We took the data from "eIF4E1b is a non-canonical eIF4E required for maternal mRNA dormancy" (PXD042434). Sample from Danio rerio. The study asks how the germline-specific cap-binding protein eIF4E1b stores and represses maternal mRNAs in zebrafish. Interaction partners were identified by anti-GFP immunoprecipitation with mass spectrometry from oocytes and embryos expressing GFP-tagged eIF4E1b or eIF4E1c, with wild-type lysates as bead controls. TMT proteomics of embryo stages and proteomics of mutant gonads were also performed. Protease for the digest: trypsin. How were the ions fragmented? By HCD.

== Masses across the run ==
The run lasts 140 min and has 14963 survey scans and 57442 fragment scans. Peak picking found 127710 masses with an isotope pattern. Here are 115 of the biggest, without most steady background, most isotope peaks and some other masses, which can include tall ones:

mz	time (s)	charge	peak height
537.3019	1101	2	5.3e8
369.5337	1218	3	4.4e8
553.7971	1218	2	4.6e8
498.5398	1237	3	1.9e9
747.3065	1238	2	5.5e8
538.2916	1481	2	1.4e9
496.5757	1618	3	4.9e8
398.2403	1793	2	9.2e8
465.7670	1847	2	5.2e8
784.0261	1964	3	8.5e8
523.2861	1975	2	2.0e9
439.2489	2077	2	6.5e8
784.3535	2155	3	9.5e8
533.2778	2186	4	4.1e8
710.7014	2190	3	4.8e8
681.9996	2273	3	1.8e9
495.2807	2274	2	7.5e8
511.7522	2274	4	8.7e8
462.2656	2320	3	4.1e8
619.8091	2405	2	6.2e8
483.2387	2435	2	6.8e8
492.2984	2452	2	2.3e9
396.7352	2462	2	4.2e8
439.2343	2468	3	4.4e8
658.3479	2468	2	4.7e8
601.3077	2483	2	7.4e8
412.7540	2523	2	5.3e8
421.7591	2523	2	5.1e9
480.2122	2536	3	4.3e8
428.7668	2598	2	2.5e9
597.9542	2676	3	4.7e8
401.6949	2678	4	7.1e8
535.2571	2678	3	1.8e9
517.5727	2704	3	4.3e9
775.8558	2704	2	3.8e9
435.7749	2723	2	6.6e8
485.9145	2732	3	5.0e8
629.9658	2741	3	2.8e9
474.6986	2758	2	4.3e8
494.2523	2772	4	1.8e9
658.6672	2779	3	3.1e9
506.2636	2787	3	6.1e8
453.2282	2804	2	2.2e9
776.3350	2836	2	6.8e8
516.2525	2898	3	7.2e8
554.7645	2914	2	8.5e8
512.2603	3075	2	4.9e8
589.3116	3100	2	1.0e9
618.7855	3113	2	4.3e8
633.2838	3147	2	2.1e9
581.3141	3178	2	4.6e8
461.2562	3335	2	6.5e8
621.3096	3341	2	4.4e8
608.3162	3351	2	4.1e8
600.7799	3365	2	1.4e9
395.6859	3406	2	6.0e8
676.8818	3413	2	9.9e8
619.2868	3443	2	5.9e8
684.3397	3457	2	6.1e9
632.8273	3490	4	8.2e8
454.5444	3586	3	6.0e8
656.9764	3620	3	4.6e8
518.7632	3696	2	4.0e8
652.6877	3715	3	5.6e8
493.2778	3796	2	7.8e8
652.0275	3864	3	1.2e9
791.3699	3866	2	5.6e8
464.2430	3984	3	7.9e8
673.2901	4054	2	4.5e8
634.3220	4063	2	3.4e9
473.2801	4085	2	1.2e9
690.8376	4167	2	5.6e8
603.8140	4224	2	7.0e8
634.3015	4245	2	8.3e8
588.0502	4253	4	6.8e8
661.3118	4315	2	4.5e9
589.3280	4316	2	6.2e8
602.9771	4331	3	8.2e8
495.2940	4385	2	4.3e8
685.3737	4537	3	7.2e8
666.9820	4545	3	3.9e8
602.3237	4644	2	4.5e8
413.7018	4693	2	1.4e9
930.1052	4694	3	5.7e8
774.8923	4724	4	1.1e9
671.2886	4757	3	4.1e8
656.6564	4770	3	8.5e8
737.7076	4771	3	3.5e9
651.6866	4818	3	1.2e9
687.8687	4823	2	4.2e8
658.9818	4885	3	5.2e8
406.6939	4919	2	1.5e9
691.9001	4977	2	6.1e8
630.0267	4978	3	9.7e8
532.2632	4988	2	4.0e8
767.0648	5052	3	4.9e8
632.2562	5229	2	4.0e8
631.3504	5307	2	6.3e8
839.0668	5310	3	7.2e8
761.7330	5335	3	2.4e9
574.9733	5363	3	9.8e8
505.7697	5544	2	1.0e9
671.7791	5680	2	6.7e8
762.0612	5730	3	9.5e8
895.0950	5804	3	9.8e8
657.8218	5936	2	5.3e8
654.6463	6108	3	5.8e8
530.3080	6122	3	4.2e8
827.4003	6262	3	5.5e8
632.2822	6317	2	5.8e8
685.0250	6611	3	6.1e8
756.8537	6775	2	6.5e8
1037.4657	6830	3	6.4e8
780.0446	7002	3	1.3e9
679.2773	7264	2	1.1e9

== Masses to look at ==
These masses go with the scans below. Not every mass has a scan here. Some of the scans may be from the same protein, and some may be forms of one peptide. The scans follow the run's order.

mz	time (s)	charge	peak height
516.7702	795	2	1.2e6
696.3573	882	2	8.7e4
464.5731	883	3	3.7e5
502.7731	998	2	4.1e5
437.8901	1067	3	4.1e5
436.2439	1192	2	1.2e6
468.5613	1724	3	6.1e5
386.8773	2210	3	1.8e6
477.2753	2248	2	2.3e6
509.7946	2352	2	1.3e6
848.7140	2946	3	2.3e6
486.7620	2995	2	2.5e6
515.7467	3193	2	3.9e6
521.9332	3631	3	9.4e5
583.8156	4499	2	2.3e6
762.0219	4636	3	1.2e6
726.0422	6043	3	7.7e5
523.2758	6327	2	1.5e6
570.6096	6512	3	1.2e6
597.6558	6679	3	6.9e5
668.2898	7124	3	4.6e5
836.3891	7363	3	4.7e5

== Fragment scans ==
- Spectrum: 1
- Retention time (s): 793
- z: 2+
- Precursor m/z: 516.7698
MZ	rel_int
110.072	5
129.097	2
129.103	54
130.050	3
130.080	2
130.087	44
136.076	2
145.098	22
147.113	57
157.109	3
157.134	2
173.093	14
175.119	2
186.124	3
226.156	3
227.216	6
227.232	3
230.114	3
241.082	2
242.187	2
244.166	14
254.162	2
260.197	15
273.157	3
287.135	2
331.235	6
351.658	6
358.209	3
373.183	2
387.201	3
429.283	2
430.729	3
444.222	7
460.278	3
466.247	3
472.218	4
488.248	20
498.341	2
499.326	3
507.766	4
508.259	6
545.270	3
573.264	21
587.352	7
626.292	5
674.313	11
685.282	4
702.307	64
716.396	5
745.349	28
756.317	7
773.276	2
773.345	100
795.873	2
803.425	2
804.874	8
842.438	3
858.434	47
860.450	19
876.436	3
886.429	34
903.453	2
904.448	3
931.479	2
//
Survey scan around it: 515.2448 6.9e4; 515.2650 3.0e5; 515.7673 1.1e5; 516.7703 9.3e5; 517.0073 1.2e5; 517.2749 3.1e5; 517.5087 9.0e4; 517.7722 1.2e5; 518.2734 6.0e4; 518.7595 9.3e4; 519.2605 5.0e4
Best candidate: RSEAEEAIK, 98%
Source protein: ELAV-like protein (elavl1b, A0A2R8QTX4)
Peak identities:
129.103 y1-H2O+
130.087 y1-NH3+
147.113 y1+
242.187 y2-H2O+
260.197 y2+
287.135 b5++
331.235 y3+
351.658 b6++
373.183 b3+
444.222 b4+
460.278 y4+
507.766 precursor-H2O++
508.259 precursor-NH3++
545.270 a5+
573.264 b5+
674.313 a6+
685.282 b6-NH3+
702.307 b6+
745.349 a7+
756.317 b7-NH3+
773.345 b7+
858.434 a8+
876.436 y8+
886.429 b8+

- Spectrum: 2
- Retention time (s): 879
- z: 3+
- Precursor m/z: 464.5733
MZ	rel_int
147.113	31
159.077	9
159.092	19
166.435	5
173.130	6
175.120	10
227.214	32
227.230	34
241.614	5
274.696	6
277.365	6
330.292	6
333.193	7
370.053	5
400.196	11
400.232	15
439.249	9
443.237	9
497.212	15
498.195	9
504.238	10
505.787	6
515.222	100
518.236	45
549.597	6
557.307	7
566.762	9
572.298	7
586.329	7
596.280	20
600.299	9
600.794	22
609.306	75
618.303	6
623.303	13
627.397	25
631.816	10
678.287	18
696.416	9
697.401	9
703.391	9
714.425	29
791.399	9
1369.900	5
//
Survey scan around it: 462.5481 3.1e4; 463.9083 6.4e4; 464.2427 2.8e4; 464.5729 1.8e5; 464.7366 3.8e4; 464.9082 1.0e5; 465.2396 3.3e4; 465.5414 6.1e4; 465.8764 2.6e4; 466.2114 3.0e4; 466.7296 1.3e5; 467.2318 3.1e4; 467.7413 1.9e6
Best candidate: REGGDYSNRPIK, 99%
Source protein: GATOR2 complex protein WDR59 isoform X1 (wdr59, A0A286YB35)
Peak identities:
147.113 y1+
400.196 b4+
439.249 y7++
497.212 b5-H2O+
498.195 b5-NH3+
515.222 b5+
518.236 b9++
566.762 b10++
609.306 y11-H2O++
618.303 y11++
623.303 b11++
627.397 y5+
678.287 b6+
696.416 y6-H2O+
697.401 y6-NH3+
714.425 y6+

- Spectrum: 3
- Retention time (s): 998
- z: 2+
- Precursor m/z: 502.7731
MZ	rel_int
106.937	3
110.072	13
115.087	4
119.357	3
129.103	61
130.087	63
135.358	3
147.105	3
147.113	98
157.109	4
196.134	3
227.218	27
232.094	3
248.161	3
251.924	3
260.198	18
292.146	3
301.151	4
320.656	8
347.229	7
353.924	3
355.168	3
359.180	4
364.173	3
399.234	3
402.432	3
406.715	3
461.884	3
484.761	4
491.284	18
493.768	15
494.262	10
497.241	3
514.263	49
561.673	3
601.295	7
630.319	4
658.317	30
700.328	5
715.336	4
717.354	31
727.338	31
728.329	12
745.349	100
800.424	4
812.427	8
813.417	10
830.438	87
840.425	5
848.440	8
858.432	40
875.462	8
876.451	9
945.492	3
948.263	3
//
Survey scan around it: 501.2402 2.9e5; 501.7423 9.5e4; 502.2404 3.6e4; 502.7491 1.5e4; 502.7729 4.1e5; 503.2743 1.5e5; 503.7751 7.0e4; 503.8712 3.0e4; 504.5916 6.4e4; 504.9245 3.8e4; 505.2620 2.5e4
Best candidate: RLEDSGSLK, 99%
Source protein: Myosin light chain kinase, smooth muscle (mylkb, E7FDK2)
Peak identities:
129.103 y1-H2O+
130.087 y1-NH3+
147.113 y1+
232.094 SGS internal
260.198 y2+
292.146 b5-H2O++
301.151 b5++
320.656 b6-H2O++
347.229 y3+
364.173 b7-H2O++
399.234 b3+
491.284 y5+
493.768 precursor-H2O++
494.262 precursor-NH3++
497.241 b4-NH3+
514.263 b4+
601.295 b5+
630.319 a6+
658.317 b6+
717.354 a7+
727.338 b7-H2O+
728.329 b7-NH3+
745.349 b7+
830.438 a8+
840.425 b8-H2O+
848.440 y8+
858.432 b8+

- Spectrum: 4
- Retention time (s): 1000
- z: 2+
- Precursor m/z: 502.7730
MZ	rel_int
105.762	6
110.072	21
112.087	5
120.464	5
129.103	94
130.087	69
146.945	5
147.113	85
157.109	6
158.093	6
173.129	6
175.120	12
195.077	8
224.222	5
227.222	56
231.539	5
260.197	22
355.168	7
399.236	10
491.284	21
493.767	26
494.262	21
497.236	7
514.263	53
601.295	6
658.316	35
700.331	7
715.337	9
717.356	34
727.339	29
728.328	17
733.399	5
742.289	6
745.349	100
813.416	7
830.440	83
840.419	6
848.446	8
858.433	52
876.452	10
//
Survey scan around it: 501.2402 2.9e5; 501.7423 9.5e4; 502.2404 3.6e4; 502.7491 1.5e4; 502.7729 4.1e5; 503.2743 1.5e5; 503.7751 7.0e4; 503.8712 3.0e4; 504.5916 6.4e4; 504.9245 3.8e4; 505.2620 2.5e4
Same precursor as scan 3 and at about the same time. Recurring here: scan 3's b5+, b6+, b7+, b8+, y1+, y2+, y5+ and y8+.
Best candidate: RLEDSGSLK, 99%
Source protein: Myosin light chain kinase, smooth muscle (mylkb, E7FDK2)
Peak identities:
112.087 immonium R-NH3
129.103 y1-H2O+
130.087 y1-NH3+
147.113 y1+
260.197 y2+
399.236 b3+
491.284 y5+
493.767 precursor-H2O++
494.262 precursor-NH3++
497.236 b4-NH3+
514.263 b4+
601.295 b5+
658.316 b6+
717.356 a7+
727.339 b7-H2O+
728.328 b7-NH3+
745.349 b7+
830.440 a8+
840.419 b8-H2O+
848.446 y8+
858.433 b8+

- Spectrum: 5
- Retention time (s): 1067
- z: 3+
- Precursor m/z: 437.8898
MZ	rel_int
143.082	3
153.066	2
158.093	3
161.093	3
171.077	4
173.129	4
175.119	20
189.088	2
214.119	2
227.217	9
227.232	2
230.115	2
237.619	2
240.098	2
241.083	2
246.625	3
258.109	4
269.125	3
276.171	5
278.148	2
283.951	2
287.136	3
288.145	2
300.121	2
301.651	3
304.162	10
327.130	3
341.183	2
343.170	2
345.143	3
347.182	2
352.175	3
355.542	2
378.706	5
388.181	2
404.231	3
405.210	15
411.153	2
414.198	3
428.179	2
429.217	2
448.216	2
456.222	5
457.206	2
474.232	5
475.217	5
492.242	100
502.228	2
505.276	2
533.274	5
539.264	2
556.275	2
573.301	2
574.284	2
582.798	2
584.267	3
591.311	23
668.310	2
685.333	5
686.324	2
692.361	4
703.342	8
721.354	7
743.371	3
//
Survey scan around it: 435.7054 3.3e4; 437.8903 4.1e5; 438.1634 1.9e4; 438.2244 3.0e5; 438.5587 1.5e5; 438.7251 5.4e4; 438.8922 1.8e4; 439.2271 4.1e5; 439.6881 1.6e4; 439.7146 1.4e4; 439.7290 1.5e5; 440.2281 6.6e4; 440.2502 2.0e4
Best candidate: FKQESTVSTER, 99%
Source protein: Pinin (pnn, Q66HU9)
Peak identities:
158.093 y1-NH3+
161.093 ST-CO internal
171.077 ST-H2O internal
175.119 y1+
189.088 ST internal
230.115 QE-CO internal
237.619 y4-H2O++
240.098 QE-H2O internal
246.625 y4++
258.109 QE internal
276.171 b2+
287.136 y2-NH3+
301.651 b5-H2O++
304.162 y2+
327.130 QES-H2O internal
345.143 QES internal
352.175 b6-H2O++
388.181 y3-NH3+
404.231 b3+
405.210 y3+
474.232 y4-H2O+
475.217 y4-NH3+
492.242 y4+
505.276 a4+
533.274 b4+
573.301 y5-H2O+
574.284 y5-NH3+
582.798 y10++
591.311 y5+
692.361 y6+
703.342 b6-H2O+
721.354 b6+

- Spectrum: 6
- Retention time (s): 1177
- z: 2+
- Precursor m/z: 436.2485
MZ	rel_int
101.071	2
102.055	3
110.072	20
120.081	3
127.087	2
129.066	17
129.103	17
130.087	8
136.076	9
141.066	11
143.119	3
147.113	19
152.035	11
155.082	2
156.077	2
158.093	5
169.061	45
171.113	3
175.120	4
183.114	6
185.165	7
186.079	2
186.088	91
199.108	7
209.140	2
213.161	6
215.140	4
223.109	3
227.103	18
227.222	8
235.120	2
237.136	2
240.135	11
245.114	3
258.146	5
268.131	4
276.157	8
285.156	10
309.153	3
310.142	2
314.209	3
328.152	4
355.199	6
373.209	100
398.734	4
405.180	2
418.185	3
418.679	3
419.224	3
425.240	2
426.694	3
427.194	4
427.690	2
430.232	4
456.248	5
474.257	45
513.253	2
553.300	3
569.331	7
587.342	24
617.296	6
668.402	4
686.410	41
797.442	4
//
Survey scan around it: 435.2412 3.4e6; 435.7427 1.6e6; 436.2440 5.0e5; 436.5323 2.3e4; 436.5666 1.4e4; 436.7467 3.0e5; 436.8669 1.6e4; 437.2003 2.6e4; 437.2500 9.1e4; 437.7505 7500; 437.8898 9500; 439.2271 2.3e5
Best candidate: GQVITPEK, 99%
Source protein: Nicotinamide phosphoribosyltransferase (nampt1, E7F8T6)
Peak identities:
101.071 immonium Q
102.055 immonium E
129.103 y1-H2O+
130.087 y1-NH3+
147.113 y1+
158.093 a2+
169.061 b2-NH3+
171.113 TP-CO internal
185.165 VI-CO internal
186.088 b2+
199.108 TP internal
213.161 VI internal
215.140 IT internal
227.103 PE internal
258.146 y2-H2O+
268.131 b3-NH3+
276.157 y2+
285.156 b3+
310.142 TPE-H2O internal
314.209 VIT internal
328.152 TPE internal
355.199 y3-H2O+
373.209 y3+
398.734 y7-H2O++
456.248 y4-H2O+
474.257 y4+
569.331 y5-H2O+
587.342 y5+
668.402 y6-H2O+
686.410 y6+
797.442 y7-NH3+

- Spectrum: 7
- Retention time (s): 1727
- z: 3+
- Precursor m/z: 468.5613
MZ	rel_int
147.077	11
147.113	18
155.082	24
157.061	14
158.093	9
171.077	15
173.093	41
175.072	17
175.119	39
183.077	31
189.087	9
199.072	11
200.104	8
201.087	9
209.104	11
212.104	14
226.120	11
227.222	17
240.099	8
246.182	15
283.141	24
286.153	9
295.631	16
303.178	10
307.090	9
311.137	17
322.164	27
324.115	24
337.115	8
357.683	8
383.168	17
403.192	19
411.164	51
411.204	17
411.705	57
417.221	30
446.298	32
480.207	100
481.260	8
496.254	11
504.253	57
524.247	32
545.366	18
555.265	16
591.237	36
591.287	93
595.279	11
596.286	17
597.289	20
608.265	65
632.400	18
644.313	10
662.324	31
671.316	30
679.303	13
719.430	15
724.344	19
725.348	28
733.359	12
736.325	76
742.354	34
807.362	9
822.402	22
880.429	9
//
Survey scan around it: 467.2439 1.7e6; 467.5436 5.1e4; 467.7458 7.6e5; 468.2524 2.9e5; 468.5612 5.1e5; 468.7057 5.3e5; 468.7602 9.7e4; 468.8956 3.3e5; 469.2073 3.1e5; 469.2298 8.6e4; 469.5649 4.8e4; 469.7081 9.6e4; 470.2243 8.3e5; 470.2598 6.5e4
Best candidate: SDAHIFAASSNQR, 99%
Source protein: GATOR2 complex protein WDR59 isoform X1 (wdr59, A0A286YB35)
Peak identities:
158.093 y1-NH3+
175.072 a2+
175.119 y1+
286.153 y2-NH3+
303.178 y2+
383.168 a4+
411.164 b4+
417.221 y3+
496.254 a5+
504.253 y4+
524.247 b5+
591.287 y5+
644.313 y6-H2O+
662.324 y6+
671.316 b6+
724.344 b7-H2O+
733.359 y7+
742.354 b7+
880.429 y8+

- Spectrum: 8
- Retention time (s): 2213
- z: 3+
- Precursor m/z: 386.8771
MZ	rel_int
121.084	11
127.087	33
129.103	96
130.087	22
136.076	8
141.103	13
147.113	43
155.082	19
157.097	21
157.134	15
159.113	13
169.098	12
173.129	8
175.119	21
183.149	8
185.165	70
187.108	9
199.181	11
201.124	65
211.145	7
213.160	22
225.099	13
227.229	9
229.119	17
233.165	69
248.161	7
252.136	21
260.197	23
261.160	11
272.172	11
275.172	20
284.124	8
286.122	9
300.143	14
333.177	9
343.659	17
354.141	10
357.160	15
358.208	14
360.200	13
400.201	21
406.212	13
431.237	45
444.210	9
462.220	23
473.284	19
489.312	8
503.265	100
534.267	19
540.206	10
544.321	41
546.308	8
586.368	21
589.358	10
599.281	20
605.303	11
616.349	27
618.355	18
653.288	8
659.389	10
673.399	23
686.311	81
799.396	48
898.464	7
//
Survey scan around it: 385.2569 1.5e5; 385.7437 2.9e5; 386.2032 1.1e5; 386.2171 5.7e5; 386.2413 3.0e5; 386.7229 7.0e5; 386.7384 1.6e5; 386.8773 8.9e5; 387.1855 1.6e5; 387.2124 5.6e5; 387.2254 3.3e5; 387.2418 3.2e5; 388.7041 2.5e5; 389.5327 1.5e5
Best candidate: FIVLSHEGEK, 99%
Source protein: Myosin light chain kinase, smooth muscle (mylkb, E7FDK2)
Peak identities:
129.103 y1-H2O+
130.087 y1-NH3+
147.113 y1+
233.165 a2+
261.160 b2+
300.143 y5++
333.177 y3+
343.659 y6++
354.141 SHE internal
400.201 y7++
444.210 y4-H2O+
462.220 y4+
599.281 y5+
686.311 y6+
799.396 y7+
898.464 y8+

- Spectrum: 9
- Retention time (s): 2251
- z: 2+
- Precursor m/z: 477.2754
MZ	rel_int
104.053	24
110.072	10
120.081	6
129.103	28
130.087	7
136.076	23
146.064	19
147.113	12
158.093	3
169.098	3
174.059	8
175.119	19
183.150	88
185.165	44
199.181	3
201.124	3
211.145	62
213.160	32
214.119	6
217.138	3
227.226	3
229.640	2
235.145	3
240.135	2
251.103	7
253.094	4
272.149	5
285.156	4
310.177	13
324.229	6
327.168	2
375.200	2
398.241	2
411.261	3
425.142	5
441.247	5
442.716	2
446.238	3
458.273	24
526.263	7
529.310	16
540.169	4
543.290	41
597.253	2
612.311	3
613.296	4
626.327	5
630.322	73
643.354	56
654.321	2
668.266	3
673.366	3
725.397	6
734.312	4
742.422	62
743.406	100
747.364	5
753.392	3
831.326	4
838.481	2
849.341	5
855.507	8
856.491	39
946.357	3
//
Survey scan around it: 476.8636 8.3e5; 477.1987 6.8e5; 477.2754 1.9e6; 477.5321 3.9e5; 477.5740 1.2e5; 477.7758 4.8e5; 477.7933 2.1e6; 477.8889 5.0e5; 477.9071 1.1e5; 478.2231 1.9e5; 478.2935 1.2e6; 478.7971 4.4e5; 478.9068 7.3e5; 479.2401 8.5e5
Best candidate: PLISPAAER, 99%
Source protein: Solute carrier family 4 member 4a isoform X1 (slc4a4a, A0AC58JKC2)
Peak identities:
158.093 y1-NH3+
169.098 PA internal
175.119 y1+
183.150 a2+
201.124 IS internal
211.145 b2+
240.135 PAA internal
272.149 y5++
324.229 b3+
327.168 SPAA internal
375.200 y3+
411.261 b4+
446.238 y4+
526.263 y5-NH3+
543.290 y5+
612.311 y6-H2O+
613.296 y6-NH3+
630.322 y6+
725.397 y7-H2O+
743.406 y7+
838.481 y8-H2O+
856.491 y8+

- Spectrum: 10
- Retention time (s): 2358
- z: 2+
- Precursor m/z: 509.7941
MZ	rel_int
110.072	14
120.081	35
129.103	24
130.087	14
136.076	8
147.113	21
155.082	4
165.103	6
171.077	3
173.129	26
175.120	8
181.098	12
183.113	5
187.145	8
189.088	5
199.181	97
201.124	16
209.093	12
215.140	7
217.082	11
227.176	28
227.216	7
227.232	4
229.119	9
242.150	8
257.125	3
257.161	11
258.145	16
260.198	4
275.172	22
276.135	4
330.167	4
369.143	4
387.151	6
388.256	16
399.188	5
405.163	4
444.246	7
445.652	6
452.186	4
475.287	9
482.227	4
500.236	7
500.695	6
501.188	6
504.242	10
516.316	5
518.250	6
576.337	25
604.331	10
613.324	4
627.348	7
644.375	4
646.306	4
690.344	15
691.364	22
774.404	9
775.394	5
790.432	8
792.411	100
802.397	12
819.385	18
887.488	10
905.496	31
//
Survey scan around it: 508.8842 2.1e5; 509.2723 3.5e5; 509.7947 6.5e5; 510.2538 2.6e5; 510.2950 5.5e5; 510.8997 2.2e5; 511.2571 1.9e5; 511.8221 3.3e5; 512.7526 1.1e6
Best candidate: ILTDTSLQK, 99%
Source protein: GATOR2 complex protein WDR59 isoform X1 (wdr59, A0A286YB35)
Peak identities:
129.103 y1-H2O+
130.087 y1-NH3+
147.113 y1+
171.077 TS-H2O internal
173.129 SL-CO internal
183.113 SL-H2O internal
187.145 LT-CO internal
189.088 TS internal
199.181 a2+
201.124 SL internal
215.140 LT internal
217.082 TD internal
227.176 b2+
242.150 LQ internal
257.161 y2-H2O+
258.145 y2-NH3+
275.172 y2+
330.167 LTD internal
388.256 y3+
405.163 TDTS internal
444.246 y8-H2O++
475.287 y4+
576.337 y5+
613.324 b6-H2O+
691.364 y6+
774.404 y7-H2O+
792.411 y7+
887.488 y8-H2O+
905.496 y8+

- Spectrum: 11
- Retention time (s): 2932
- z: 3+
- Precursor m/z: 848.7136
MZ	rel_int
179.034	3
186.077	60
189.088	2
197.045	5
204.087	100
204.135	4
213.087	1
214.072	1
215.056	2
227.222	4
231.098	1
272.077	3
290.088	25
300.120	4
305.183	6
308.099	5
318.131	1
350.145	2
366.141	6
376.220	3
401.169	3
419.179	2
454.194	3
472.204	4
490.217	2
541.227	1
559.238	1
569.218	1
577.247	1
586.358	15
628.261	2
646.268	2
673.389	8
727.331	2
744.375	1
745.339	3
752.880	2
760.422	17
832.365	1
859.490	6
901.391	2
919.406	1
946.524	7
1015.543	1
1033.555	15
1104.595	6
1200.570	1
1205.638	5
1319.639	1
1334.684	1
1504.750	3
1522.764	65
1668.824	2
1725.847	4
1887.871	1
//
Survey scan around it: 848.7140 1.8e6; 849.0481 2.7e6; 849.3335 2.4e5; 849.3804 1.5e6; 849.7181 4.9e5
Best candidate: no confident match

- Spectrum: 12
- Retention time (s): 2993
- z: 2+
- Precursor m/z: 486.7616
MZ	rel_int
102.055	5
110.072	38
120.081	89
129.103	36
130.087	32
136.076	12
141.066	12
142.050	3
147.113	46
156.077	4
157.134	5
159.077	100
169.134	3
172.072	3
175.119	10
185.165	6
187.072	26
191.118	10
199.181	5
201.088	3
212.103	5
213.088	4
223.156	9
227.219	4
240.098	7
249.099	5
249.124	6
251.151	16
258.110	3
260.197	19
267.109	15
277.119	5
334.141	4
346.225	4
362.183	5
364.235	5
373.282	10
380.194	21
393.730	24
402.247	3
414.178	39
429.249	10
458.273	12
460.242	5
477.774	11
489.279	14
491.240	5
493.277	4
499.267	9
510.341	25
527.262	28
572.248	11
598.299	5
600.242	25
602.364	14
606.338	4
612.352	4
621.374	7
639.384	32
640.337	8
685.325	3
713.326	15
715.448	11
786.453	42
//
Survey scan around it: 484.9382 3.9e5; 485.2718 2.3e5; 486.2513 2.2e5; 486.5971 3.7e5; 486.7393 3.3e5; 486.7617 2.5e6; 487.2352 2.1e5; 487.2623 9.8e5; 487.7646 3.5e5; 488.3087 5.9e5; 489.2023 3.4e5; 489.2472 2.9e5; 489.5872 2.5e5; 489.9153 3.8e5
Best candidate: DAFEHIIK, 99%
Source protein: Nicotinamide phosphoribosyltransferase (nampt1, E7F8T6)
Peak identities:
102.055 immonium E
110.072 immonium H
120.081 immonium F
129.103 y1-H2O+
130.087 y1-NH3+
147.113 y1+
159.077 a2+
187.072 b2+
223.156 HI-CO internal
249.099 EH-H2O internal
249.124 FE-CO internal
251.151 HI internal
260.197 y2+
267.109 EH internal
277.119 FE internal
334.141 b3+
362.183 EHI-H2O internal
364.235 HII internal
373.282 y3+
380.194 EHI internal
393.730 y6++
414.178 FEH internal
429.249 y7++
493.277 EHII internal
510.341 y4+
527.262 FEHI internal
572.248 a5+
600.242 b5+
621.374 y5-H2O+
639.384 y5+
713.326 b6+
786.453 y6+

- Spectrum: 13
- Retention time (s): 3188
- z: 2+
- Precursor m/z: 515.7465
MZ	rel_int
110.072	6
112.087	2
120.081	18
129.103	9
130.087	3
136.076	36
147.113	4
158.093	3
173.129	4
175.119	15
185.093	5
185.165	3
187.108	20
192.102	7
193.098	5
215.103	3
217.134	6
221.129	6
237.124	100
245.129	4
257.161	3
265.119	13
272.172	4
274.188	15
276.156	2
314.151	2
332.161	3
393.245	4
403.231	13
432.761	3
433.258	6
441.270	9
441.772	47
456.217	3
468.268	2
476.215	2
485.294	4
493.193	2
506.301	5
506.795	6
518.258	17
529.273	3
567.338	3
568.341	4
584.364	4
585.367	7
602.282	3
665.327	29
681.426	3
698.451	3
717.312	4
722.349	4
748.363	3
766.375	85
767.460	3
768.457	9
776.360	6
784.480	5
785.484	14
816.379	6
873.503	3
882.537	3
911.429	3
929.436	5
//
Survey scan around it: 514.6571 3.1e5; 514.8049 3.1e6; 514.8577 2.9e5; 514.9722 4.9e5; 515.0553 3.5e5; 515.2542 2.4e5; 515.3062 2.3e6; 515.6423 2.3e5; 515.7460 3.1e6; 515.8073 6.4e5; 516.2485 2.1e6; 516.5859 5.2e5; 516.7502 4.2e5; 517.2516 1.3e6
Best candidate: TYTFDEVR, 99%
Source protein: Nicotinamide phosphoribosyltransferase (nampt1, E7F8T6)
Peak identities:
112.087 immonium R-NH3
120.081 immonium F
136.076 immonium Y
158.093 y1-NH3+
175.119 y1+
237.124 a2+
257.161 y2-NH3+
265.119 b2+
274.188 y2+
403.231 y3+
456.217 y7-H2O++
493.193 TFDE internal
518.258 y4+
665.327 y5+
748.363 y6-H2O+
766.375 y6+
911.429 y7-H2O+
929.436 y7+

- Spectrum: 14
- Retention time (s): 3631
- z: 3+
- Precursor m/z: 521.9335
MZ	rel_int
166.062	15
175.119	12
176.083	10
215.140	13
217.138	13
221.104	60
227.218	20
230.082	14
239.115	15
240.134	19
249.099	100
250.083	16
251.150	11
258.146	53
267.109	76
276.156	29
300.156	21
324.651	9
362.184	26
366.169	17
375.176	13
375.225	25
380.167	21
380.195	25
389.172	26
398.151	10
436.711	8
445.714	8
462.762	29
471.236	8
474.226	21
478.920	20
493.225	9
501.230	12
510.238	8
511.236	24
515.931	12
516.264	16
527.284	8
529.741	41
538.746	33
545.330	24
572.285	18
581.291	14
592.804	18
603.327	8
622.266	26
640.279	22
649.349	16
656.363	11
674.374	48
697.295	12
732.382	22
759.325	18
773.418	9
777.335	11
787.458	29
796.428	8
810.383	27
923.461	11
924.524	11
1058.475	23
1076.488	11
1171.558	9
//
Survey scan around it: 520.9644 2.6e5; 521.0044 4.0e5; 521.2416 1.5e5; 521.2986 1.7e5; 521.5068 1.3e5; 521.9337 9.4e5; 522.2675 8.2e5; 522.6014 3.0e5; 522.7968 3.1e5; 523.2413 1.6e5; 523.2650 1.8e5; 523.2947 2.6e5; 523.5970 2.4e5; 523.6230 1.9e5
Best candidate: EHIMEHLEGIVEK, 99%
Source protein: Mcfd2 protein (mcfd2, Q5XJ39)
Peak identities:
239.115 a2+
249.099 b2-H2O+
251.150 HI internal
258.146 y2-H2O+
267.109 b2+
276.156 y2+
300.156 LEG internal
362.184 b3-H2O+
375.225 y3+
380.167 b6-H2O++
380.195 b3+
389.172 b6++
398.151 MEH internal
436.711 b7-H2O++
445.714 b7++
462.762 y8++
478.920 y12+++
493.225 b4-H2O+
501.230 b8-H2O++
510.238 b8++
511.236 b4+
515.931 precursor-H2O+++
516.264 precursor-NH3+++
527.284 y9++
529.741 b9-H2O++
538.746 b9++
545.330 y5+
592.804 y10++
622.266 b5-H2O+
640.279 b5+
649.349 y11++
656.363 y6-H2O+
674.374 y6+
759.325 b6-H2O+
777.335 b6+
787.458 y7+
924.524 y8+
1058.475 b9-H2O+
1076.488 b9+
1171.558 b10-H2O+

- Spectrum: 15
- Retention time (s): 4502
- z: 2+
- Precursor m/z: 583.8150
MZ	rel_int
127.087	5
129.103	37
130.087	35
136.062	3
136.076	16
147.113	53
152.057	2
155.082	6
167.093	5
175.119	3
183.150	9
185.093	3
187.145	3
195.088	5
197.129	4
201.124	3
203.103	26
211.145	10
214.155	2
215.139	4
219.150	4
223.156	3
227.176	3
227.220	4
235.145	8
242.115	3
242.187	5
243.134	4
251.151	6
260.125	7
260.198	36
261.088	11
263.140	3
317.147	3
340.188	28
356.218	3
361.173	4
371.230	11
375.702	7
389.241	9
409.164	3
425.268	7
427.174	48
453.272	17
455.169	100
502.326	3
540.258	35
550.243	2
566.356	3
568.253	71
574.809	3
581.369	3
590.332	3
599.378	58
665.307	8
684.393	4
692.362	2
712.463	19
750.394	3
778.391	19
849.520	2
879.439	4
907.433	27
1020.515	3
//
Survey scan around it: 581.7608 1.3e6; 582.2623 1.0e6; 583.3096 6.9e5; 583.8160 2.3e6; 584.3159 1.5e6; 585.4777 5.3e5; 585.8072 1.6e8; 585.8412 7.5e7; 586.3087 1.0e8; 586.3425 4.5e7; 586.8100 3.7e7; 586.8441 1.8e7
Best candidate: YN(-17.03)GHLPIEIK, 70% / anything else, 30%
Source protein: Nicotinamide phosphoribosyltransferase (nampt1, E7F8T6), if the peptide is right
Peak identities:
129.103 y1-H2O+
130.087 y1-NH3+
136.076 immonium Y
147.113 y1+
167.093 GH-CO internal
183.150 LP-CO internal
195.088 GH internal
211.145 LP internal
215.139 IE-CO internal
223.156 HL-CO internal
242.187 y2-H2O+
243.134 IE internal
251.151 HL internal
260.198 y2+
261.088 b2+
340.188 PIE internal
356.218 IEI internal
371.230 y3-H2O+
389.241 y3+
425.268 y7++
427.174 a4+
453.272 LPIE internal
455.169 b4+
502.326 y4+
540.258 a5+
550.243 b5-H2O+
568.253 b5+
574.809 precursor-H2O++
581.369 y5-H2O+
599.378 y5+
665.307 b6+
712.463 y6+
750.394 a7+
778.391 b7+
849.520 y7+
879.439 a8+
907.433 b8+
1020.515 b9+

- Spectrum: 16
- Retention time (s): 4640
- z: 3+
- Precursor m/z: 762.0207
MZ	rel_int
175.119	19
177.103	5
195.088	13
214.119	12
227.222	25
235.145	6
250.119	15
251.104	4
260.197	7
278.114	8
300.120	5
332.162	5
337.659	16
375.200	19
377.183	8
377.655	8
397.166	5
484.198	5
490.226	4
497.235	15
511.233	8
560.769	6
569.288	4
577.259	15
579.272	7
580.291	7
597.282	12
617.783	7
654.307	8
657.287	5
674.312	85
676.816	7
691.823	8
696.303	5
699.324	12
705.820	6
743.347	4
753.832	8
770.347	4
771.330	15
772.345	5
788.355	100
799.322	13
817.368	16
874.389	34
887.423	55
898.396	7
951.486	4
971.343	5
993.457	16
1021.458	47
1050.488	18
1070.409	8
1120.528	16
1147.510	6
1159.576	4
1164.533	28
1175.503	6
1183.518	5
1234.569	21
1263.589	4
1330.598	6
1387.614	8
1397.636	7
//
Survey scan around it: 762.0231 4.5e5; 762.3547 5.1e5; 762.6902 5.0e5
Best candidate: MAGHSLGYGFVNYVNPSDAER, 99%
Source protein: ELAV-like protein (elavl1b, A0A2R8QTX4)
Peak identities:
175.119 y1+
195.088 GH internal
214.119 VN internal
250.119 NY-CO internal
278.114 NY internal
300.120 PSD internal
337.659 y6++
375.200 y3+
377.183 VNY internal
397.166 b4+
484.198 b5+
490.226 y4+
511.233 b10++
560.769 b11++
569.288 a6+
577.259 y5+
579.272 b6-H2O+
597.282 b6+
617.783 b12++
654.307 b7+
657.287 y6-NH3+
674.312 y6+
699.324 b13++
770.347 y7-H2O+
771.330 y7-NH3+
788.355 y7+
817.368 b8+
874.389 b9+
887.423 y8+
993.457 a10+
1021.458 b10+
1050.488 y9+
1120.528 b11+
1147.510 y10-NH3+
1164.533 y10+
1234.569 b12+
1263.589 y11+
1397.636 b13+

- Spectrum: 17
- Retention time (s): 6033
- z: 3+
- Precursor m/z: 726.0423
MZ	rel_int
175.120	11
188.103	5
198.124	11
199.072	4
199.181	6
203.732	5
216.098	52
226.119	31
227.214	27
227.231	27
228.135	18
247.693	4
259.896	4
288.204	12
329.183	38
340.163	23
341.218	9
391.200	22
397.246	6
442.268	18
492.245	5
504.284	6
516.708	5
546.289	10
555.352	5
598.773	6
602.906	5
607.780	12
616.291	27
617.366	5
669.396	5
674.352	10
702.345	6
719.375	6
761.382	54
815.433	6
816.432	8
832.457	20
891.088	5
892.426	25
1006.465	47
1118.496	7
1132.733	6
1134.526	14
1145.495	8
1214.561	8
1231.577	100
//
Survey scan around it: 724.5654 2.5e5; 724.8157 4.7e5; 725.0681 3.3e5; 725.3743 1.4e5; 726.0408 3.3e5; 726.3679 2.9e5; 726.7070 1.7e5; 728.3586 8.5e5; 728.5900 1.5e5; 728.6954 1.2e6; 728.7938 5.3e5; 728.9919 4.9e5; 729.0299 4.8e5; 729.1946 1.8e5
Best candidate: TNLIINYLPQNMSQEELR, 99%
Source protein: ELAV-like protein (elavl1b, A0A2R8QTX4)
Peak identities:
175.120 y1+
188.103 a2+
198.124 PQ-CO internal
199.072 b2-NH3+
216.098 b2+
226.119 PQ internal
228.135 NL internal
288.204 y2+
329.183 b3+
340.163 PQN internal
341.218 NLI internal
391.200 INY internal
442.268 b4+
504.284 IINY internal
546.289 y4+
555.352 b5+
607.780 y10-NH3++
616.291 y10++
669.396 b6+
674.352 y5+
761.382 y6+
815.433 b7-NH3+
832.457 b7+
892.426 y7+
1006.465 y8+
1134.526 y9+
1214.561 y10-NH3+
1231.577 y10+

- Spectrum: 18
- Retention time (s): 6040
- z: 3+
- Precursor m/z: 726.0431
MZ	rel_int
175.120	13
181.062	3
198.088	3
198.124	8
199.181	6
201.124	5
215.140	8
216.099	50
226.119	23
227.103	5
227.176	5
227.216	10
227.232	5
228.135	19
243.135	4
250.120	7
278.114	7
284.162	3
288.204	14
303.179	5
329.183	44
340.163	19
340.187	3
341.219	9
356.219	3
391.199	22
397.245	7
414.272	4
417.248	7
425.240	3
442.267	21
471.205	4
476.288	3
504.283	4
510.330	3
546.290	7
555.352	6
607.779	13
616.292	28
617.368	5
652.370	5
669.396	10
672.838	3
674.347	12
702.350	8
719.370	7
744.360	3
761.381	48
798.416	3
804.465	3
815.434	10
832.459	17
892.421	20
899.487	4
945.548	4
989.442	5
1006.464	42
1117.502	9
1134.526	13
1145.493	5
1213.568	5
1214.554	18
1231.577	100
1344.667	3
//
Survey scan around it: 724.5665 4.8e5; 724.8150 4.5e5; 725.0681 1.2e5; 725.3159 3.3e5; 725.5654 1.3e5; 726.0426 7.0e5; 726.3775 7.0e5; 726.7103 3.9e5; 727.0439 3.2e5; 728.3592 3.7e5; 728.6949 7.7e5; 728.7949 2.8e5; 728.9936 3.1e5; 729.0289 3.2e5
Same precursor as scan 17 and at about the same time. Shared peaks include that scan's y4+, y5+, y6+, y7+, y8+, y9+, y10+ and y10++.
Best candidate: TNLIINYLPQNMSQEELR, 99%
Source protein: ELAV-like protein (elavl1b, A0A2R8QTX4)
Peak identities:
175.120 y1+
198.088 b2-H2O+
198.124 PQ-CO internal
199.181 LI-CO internal
215.140 EL-CO internal
216.099 b2+
226.119 PQ internal
227.176 LI internal
228.135 NL internal
243.135 EL internal
250.120 NY-CO internal
278.114 NY internal
288.204 y2+
329.183 b3+
340.163 PQN internal
341.219 NLI internal
391.199 INY internal
414.272 a4+
417.248 y3+
425.240 b4-NH3+
442.267 b4+
471.205 PQNM internal
504.283 IINY internal
546.290 y4+
555.352 b5+
607.779 y10-NH3++
616.292 y10++
652.370 b6-NH3+
669.396 b6+
672.838 y11++
674.347 y5+
744.360 y6-NH3+
761.381 y6+
804.465 a7+
815.434 b7-NH3+
832.459 b7+
892.421 y7+
945.548 b8+
989.442 y8-NH3+
1006.464 y8+
1117.502 y9-NH3+
1134.526 y9+
1213.568 y10-H2O+
1214.554 y10-NH3+
1231.577 y10+
1344.667 y11+

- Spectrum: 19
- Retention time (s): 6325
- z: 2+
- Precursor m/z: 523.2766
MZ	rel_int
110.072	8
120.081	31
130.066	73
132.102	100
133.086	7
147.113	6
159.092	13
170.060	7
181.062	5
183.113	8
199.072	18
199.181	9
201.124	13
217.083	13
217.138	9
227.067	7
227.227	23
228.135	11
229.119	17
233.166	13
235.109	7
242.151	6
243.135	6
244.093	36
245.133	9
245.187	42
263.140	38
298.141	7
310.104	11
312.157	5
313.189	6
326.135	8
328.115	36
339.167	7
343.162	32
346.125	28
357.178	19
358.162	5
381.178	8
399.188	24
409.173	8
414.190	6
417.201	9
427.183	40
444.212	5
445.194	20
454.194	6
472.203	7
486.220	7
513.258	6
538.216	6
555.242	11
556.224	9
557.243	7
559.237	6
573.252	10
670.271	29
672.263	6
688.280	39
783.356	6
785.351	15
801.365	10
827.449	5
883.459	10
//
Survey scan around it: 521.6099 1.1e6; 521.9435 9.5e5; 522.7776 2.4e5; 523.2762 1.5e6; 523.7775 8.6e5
Best candidate: ESEVQDLLL, 99%
Source protein: Nicotinamide phosphoribosyltransferase (nampt1, E7F8T6)
Peak identities:
132.102 y1+
199.072 b2-H2O+
201.124 EV-CO internal
217.083 b2+
228.135 VQ internal
229.119 EV internal
244.093 QD internal
245.187 y2+
328.115 b3-H2O+
339.167 EVQ-H2O internal
343.162 VQD internal
346.125 b3+
357.178 EVQ internal
417.201 a4+
427.183 b4-H2O+
444.212 SEVQ internal
445.194 b4+
472.203 EVQD internal
555.242 b5-H2O+
556.224 b5-NH3+
573.252 b5+
670.271 b6-H2O+
688.280 b6+
783.356 b7-H2O+
801.365 b7+

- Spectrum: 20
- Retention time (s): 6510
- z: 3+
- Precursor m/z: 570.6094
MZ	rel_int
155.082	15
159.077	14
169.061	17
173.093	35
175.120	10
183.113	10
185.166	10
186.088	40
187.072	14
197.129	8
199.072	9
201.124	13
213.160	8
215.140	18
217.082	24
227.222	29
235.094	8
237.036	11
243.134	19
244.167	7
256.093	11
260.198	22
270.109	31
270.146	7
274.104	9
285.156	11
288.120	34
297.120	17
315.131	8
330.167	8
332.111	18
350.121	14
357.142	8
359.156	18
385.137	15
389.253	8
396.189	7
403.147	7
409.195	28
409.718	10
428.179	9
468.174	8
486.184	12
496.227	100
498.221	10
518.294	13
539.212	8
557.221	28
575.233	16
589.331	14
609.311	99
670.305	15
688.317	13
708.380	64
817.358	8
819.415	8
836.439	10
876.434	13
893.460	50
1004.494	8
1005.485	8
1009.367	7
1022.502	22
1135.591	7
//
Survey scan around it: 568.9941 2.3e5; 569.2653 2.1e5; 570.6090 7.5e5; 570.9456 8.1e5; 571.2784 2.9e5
Best candidate: no confident match

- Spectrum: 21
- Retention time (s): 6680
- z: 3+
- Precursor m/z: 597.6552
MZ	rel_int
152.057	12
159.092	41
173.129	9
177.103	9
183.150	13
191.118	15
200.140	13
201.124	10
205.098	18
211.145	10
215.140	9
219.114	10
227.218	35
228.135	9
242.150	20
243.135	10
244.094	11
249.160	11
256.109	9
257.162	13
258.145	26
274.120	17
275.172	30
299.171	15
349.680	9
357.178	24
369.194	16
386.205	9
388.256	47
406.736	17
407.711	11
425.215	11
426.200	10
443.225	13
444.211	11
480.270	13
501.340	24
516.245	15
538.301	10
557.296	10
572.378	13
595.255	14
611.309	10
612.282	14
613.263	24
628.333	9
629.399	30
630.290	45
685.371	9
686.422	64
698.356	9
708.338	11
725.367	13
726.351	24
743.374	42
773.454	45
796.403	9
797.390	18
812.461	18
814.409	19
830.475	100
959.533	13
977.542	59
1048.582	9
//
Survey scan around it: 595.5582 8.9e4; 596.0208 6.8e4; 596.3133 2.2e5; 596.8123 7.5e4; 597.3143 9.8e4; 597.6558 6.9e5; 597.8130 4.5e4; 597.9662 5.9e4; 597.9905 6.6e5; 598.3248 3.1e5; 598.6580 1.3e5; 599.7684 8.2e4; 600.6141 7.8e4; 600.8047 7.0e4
Best candidate: WSIENIAFGSGGALLQK, 99%
Source protein: Nicotinamide phosphoribosyltransferase (nampt1, E7F8T6)
Peak identities:
159.092 immonium W
173.129 SI-CO internal
177.103 FG-CO internal
191.118 AF-CO internal
200.140 NI-CO internal
201.124 SI internal
205.098 FG internal
215.140 IE-CO internal
219.114 AF internal
228.135 NI internal
242.150 LQ internal
243.135 IE internal
244.094 EN internal
256.109 b2-H2O+
257.162 y2-H2O+
258.145 y2-NH3+
274.120 b2+
275.172 y2+
299.171 NIA internal
357.178 IEN internal
369.194 b3-H2O+
388.256 y3+
406.736 y9-H2O++
444.211 SIEN internal
480.270 y10-H2O++
501.340 y4+
516.245 b4+
572.378 y5+
612.282 b5-H2O+
613.263 b5-NH3+
629.399 y6+
630.290 b5+
686.422 y7+
725.367 b6-H2O+
726.351 b6-NH3+
743.374 b6+
773.454 y8+
796.403 b7-H2O+
797.390 b7-NH3+
812.461 y9-H2O+
814.409 b7+
830.475 y9+
959.533 y10-H2O+
977.542 y10+
1048.582 y11+

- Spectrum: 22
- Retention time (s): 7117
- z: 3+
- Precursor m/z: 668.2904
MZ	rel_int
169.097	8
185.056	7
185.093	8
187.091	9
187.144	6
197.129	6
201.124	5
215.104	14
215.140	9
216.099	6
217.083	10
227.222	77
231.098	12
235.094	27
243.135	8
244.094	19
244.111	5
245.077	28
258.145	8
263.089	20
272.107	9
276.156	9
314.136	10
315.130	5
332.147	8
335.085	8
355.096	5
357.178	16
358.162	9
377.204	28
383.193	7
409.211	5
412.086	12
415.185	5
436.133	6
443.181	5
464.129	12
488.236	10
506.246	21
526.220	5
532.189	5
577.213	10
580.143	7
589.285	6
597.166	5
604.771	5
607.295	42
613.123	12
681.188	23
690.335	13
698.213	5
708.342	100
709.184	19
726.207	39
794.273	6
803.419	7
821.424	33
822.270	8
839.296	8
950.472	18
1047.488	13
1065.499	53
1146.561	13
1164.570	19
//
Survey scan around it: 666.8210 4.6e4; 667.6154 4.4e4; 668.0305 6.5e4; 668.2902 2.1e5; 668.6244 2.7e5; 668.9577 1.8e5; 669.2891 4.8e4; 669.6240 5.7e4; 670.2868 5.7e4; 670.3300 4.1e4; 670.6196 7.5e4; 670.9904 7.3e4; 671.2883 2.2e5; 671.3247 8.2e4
Best candidate: LC[+45.9877]C[+45.9877]ANEIVDELTTETEK, 90%
Source protein: GATOR2 complex protein WDR59 isoform X1 (wdr59, A0A286YB35)
Peak identities:
187.144 LT-CO internal
197.129 LT-H2O internal
215.104 VD internal
215.140 LT internal
216.099 NE-CO internal
231.098 TE internal
235.094 a2+
243.135 EI internal
244.094 NE internal
245.077 b2-H2O+
258.145 y2-H2O+
263.089 b2+
276.156 y2+
314.136 TTE-H2O internal
315.130 ANE internal
332.147 TTE internal
335.085 C[+45.9877]AN internal
357.178 NEI internal
358.162 DEL internal
377.204 y3+
412.086 b3+
464.129 C[+45.9877]ANE internal
488.236 y4-H2O+
506.246 y4+
580.143 b5-NH3+
589.285 y5-H2O+
597.166 b5+
607.295 y5+
690.335 y6-H2O+
698.213 a6+
708.342 y6+
709.184 b6-NH3+
726.207 b6+
803.419 y7-H2O+
821.424 y7+
822.270 b7-NH3+
839.296 b7+
950.472 y8+
1047.488 y9-H2O+
1065.499 y9+
1146.561 y10-H2O+
1164.570 y10+

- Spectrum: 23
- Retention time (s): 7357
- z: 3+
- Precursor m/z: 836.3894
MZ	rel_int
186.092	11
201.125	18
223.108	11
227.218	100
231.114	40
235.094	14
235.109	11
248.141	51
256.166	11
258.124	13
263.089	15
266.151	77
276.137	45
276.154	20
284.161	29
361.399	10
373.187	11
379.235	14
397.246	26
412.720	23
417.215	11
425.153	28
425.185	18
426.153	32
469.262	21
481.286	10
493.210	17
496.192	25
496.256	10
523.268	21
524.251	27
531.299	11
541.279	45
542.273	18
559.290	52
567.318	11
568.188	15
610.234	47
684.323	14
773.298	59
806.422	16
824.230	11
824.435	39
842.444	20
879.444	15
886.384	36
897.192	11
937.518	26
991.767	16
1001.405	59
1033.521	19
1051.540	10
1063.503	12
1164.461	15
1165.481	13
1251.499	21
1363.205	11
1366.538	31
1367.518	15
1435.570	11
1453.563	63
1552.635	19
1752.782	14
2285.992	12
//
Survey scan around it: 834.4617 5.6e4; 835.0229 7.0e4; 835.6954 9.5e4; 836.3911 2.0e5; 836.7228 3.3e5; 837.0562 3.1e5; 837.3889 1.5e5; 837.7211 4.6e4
Best candidate: QFPSVPVSIVSDSYDIYNAC[+45.9877]EK, 90%
Source protein: Nicotinamide phosphoribosyltransferase (nampt1, E7F8T6)
Peak identities:
201.125 SI internal
248.141 a2+
258.124 b2-H2O+
266.151 PSV-H2O internal
276.137 b2+
276.154 y2+
284.161 PSV internal
373.187 b3+
397.246 PVSI internal
425.153 y3+
496.192 y4+
541.279 b5-H2O+
559.290 b5+
567.318 PSVPVS internal
610.234 y5+
773.298 y6+
824.435 b8-H2O+
842.444 b8+
886.384 y7+
937.518 b9-H2O+
1001.405 y8+
1164.461 y9+
1251.499 y10+
1366.538 y11+
1435.570 y12-H2O+
1453.563 y12+
1552.635 y13+

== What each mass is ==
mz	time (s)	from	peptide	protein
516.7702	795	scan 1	RSEAEEAIK	elavl1b
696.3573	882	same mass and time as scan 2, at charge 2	REGGDYSNRPIK	wdr59
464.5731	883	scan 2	REGGDYSNRPIK	wdr59
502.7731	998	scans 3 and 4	RLEDSGSLK	mylkb
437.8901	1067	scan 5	FKQESTVSTER	pnn
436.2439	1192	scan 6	GQVITPEK	nampt1
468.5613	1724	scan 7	SDAHIFAASSNQR	wdr59
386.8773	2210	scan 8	FIVLSHEGEK	mylkb
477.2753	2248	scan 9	PLISPAAER	slc4a4a
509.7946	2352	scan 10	ILTDTSLQK	wdr59
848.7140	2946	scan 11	unlabelled	-
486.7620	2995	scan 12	DAFEHIIK	nampt1
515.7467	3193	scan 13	TYTFDEVR	nampt1
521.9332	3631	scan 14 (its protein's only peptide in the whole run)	EHIMEHLEGIVEK	mcfd2 (rests on one peptide)
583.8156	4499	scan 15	YN(-17.03)GHLPIEIK (uncertain)	nampt1, if the peptide is right
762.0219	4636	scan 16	MAGHSLGYGFVNYVNPSDAER	elavl1b
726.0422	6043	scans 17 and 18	TNLIINYLPQNMSQEELR	elavl1b
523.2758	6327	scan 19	ESEVQDLLL	nampt1
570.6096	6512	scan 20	unlabelled	-
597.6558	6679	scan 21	WSIENIAFGSGGALLQK	nampt1
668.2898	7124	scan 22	LC[+45.9877]C[+45.9877]ANEIVDELTTETEK	wdr59
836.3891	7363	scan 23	QFPSVPVSIVSDSYDIYNAC[+45.9877]EK	nampt1

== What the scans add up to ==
- Scans 1, 16, 17 and 18: 3 peptides of ELAV-like protein (elavl1b, A0A2R8QTX4). These scans cover residues 56-73, 92-112 and 193-201 of its 360 residues.
- Scans 2, 7, 10 and 22: 4 peptides of GATOR2 complex protein WDR59 isoform X1 (wdr59, A0A286YB35). These scans cover residues 72-84, 323-339, 455-463 and 638-649 of its 982 residues.
- Scans 3, 4 and 8: 2 peptides of Myosin light chain kinase, smooth muscle (mylkb, E7FDK2). These scans cover residues 211-220 and 674-682 of its 966 residues.
- Scans 6, 12, 13, 19, 21 and 23: 6 peptides of Nicotinamide phosphoribosyltransferase (nampt1, E7F8T6). These scans cover residues 73-80, 261-290, 374-390, 471-478 and 485-493 of its 493 residues. Scan 15 may belong here too.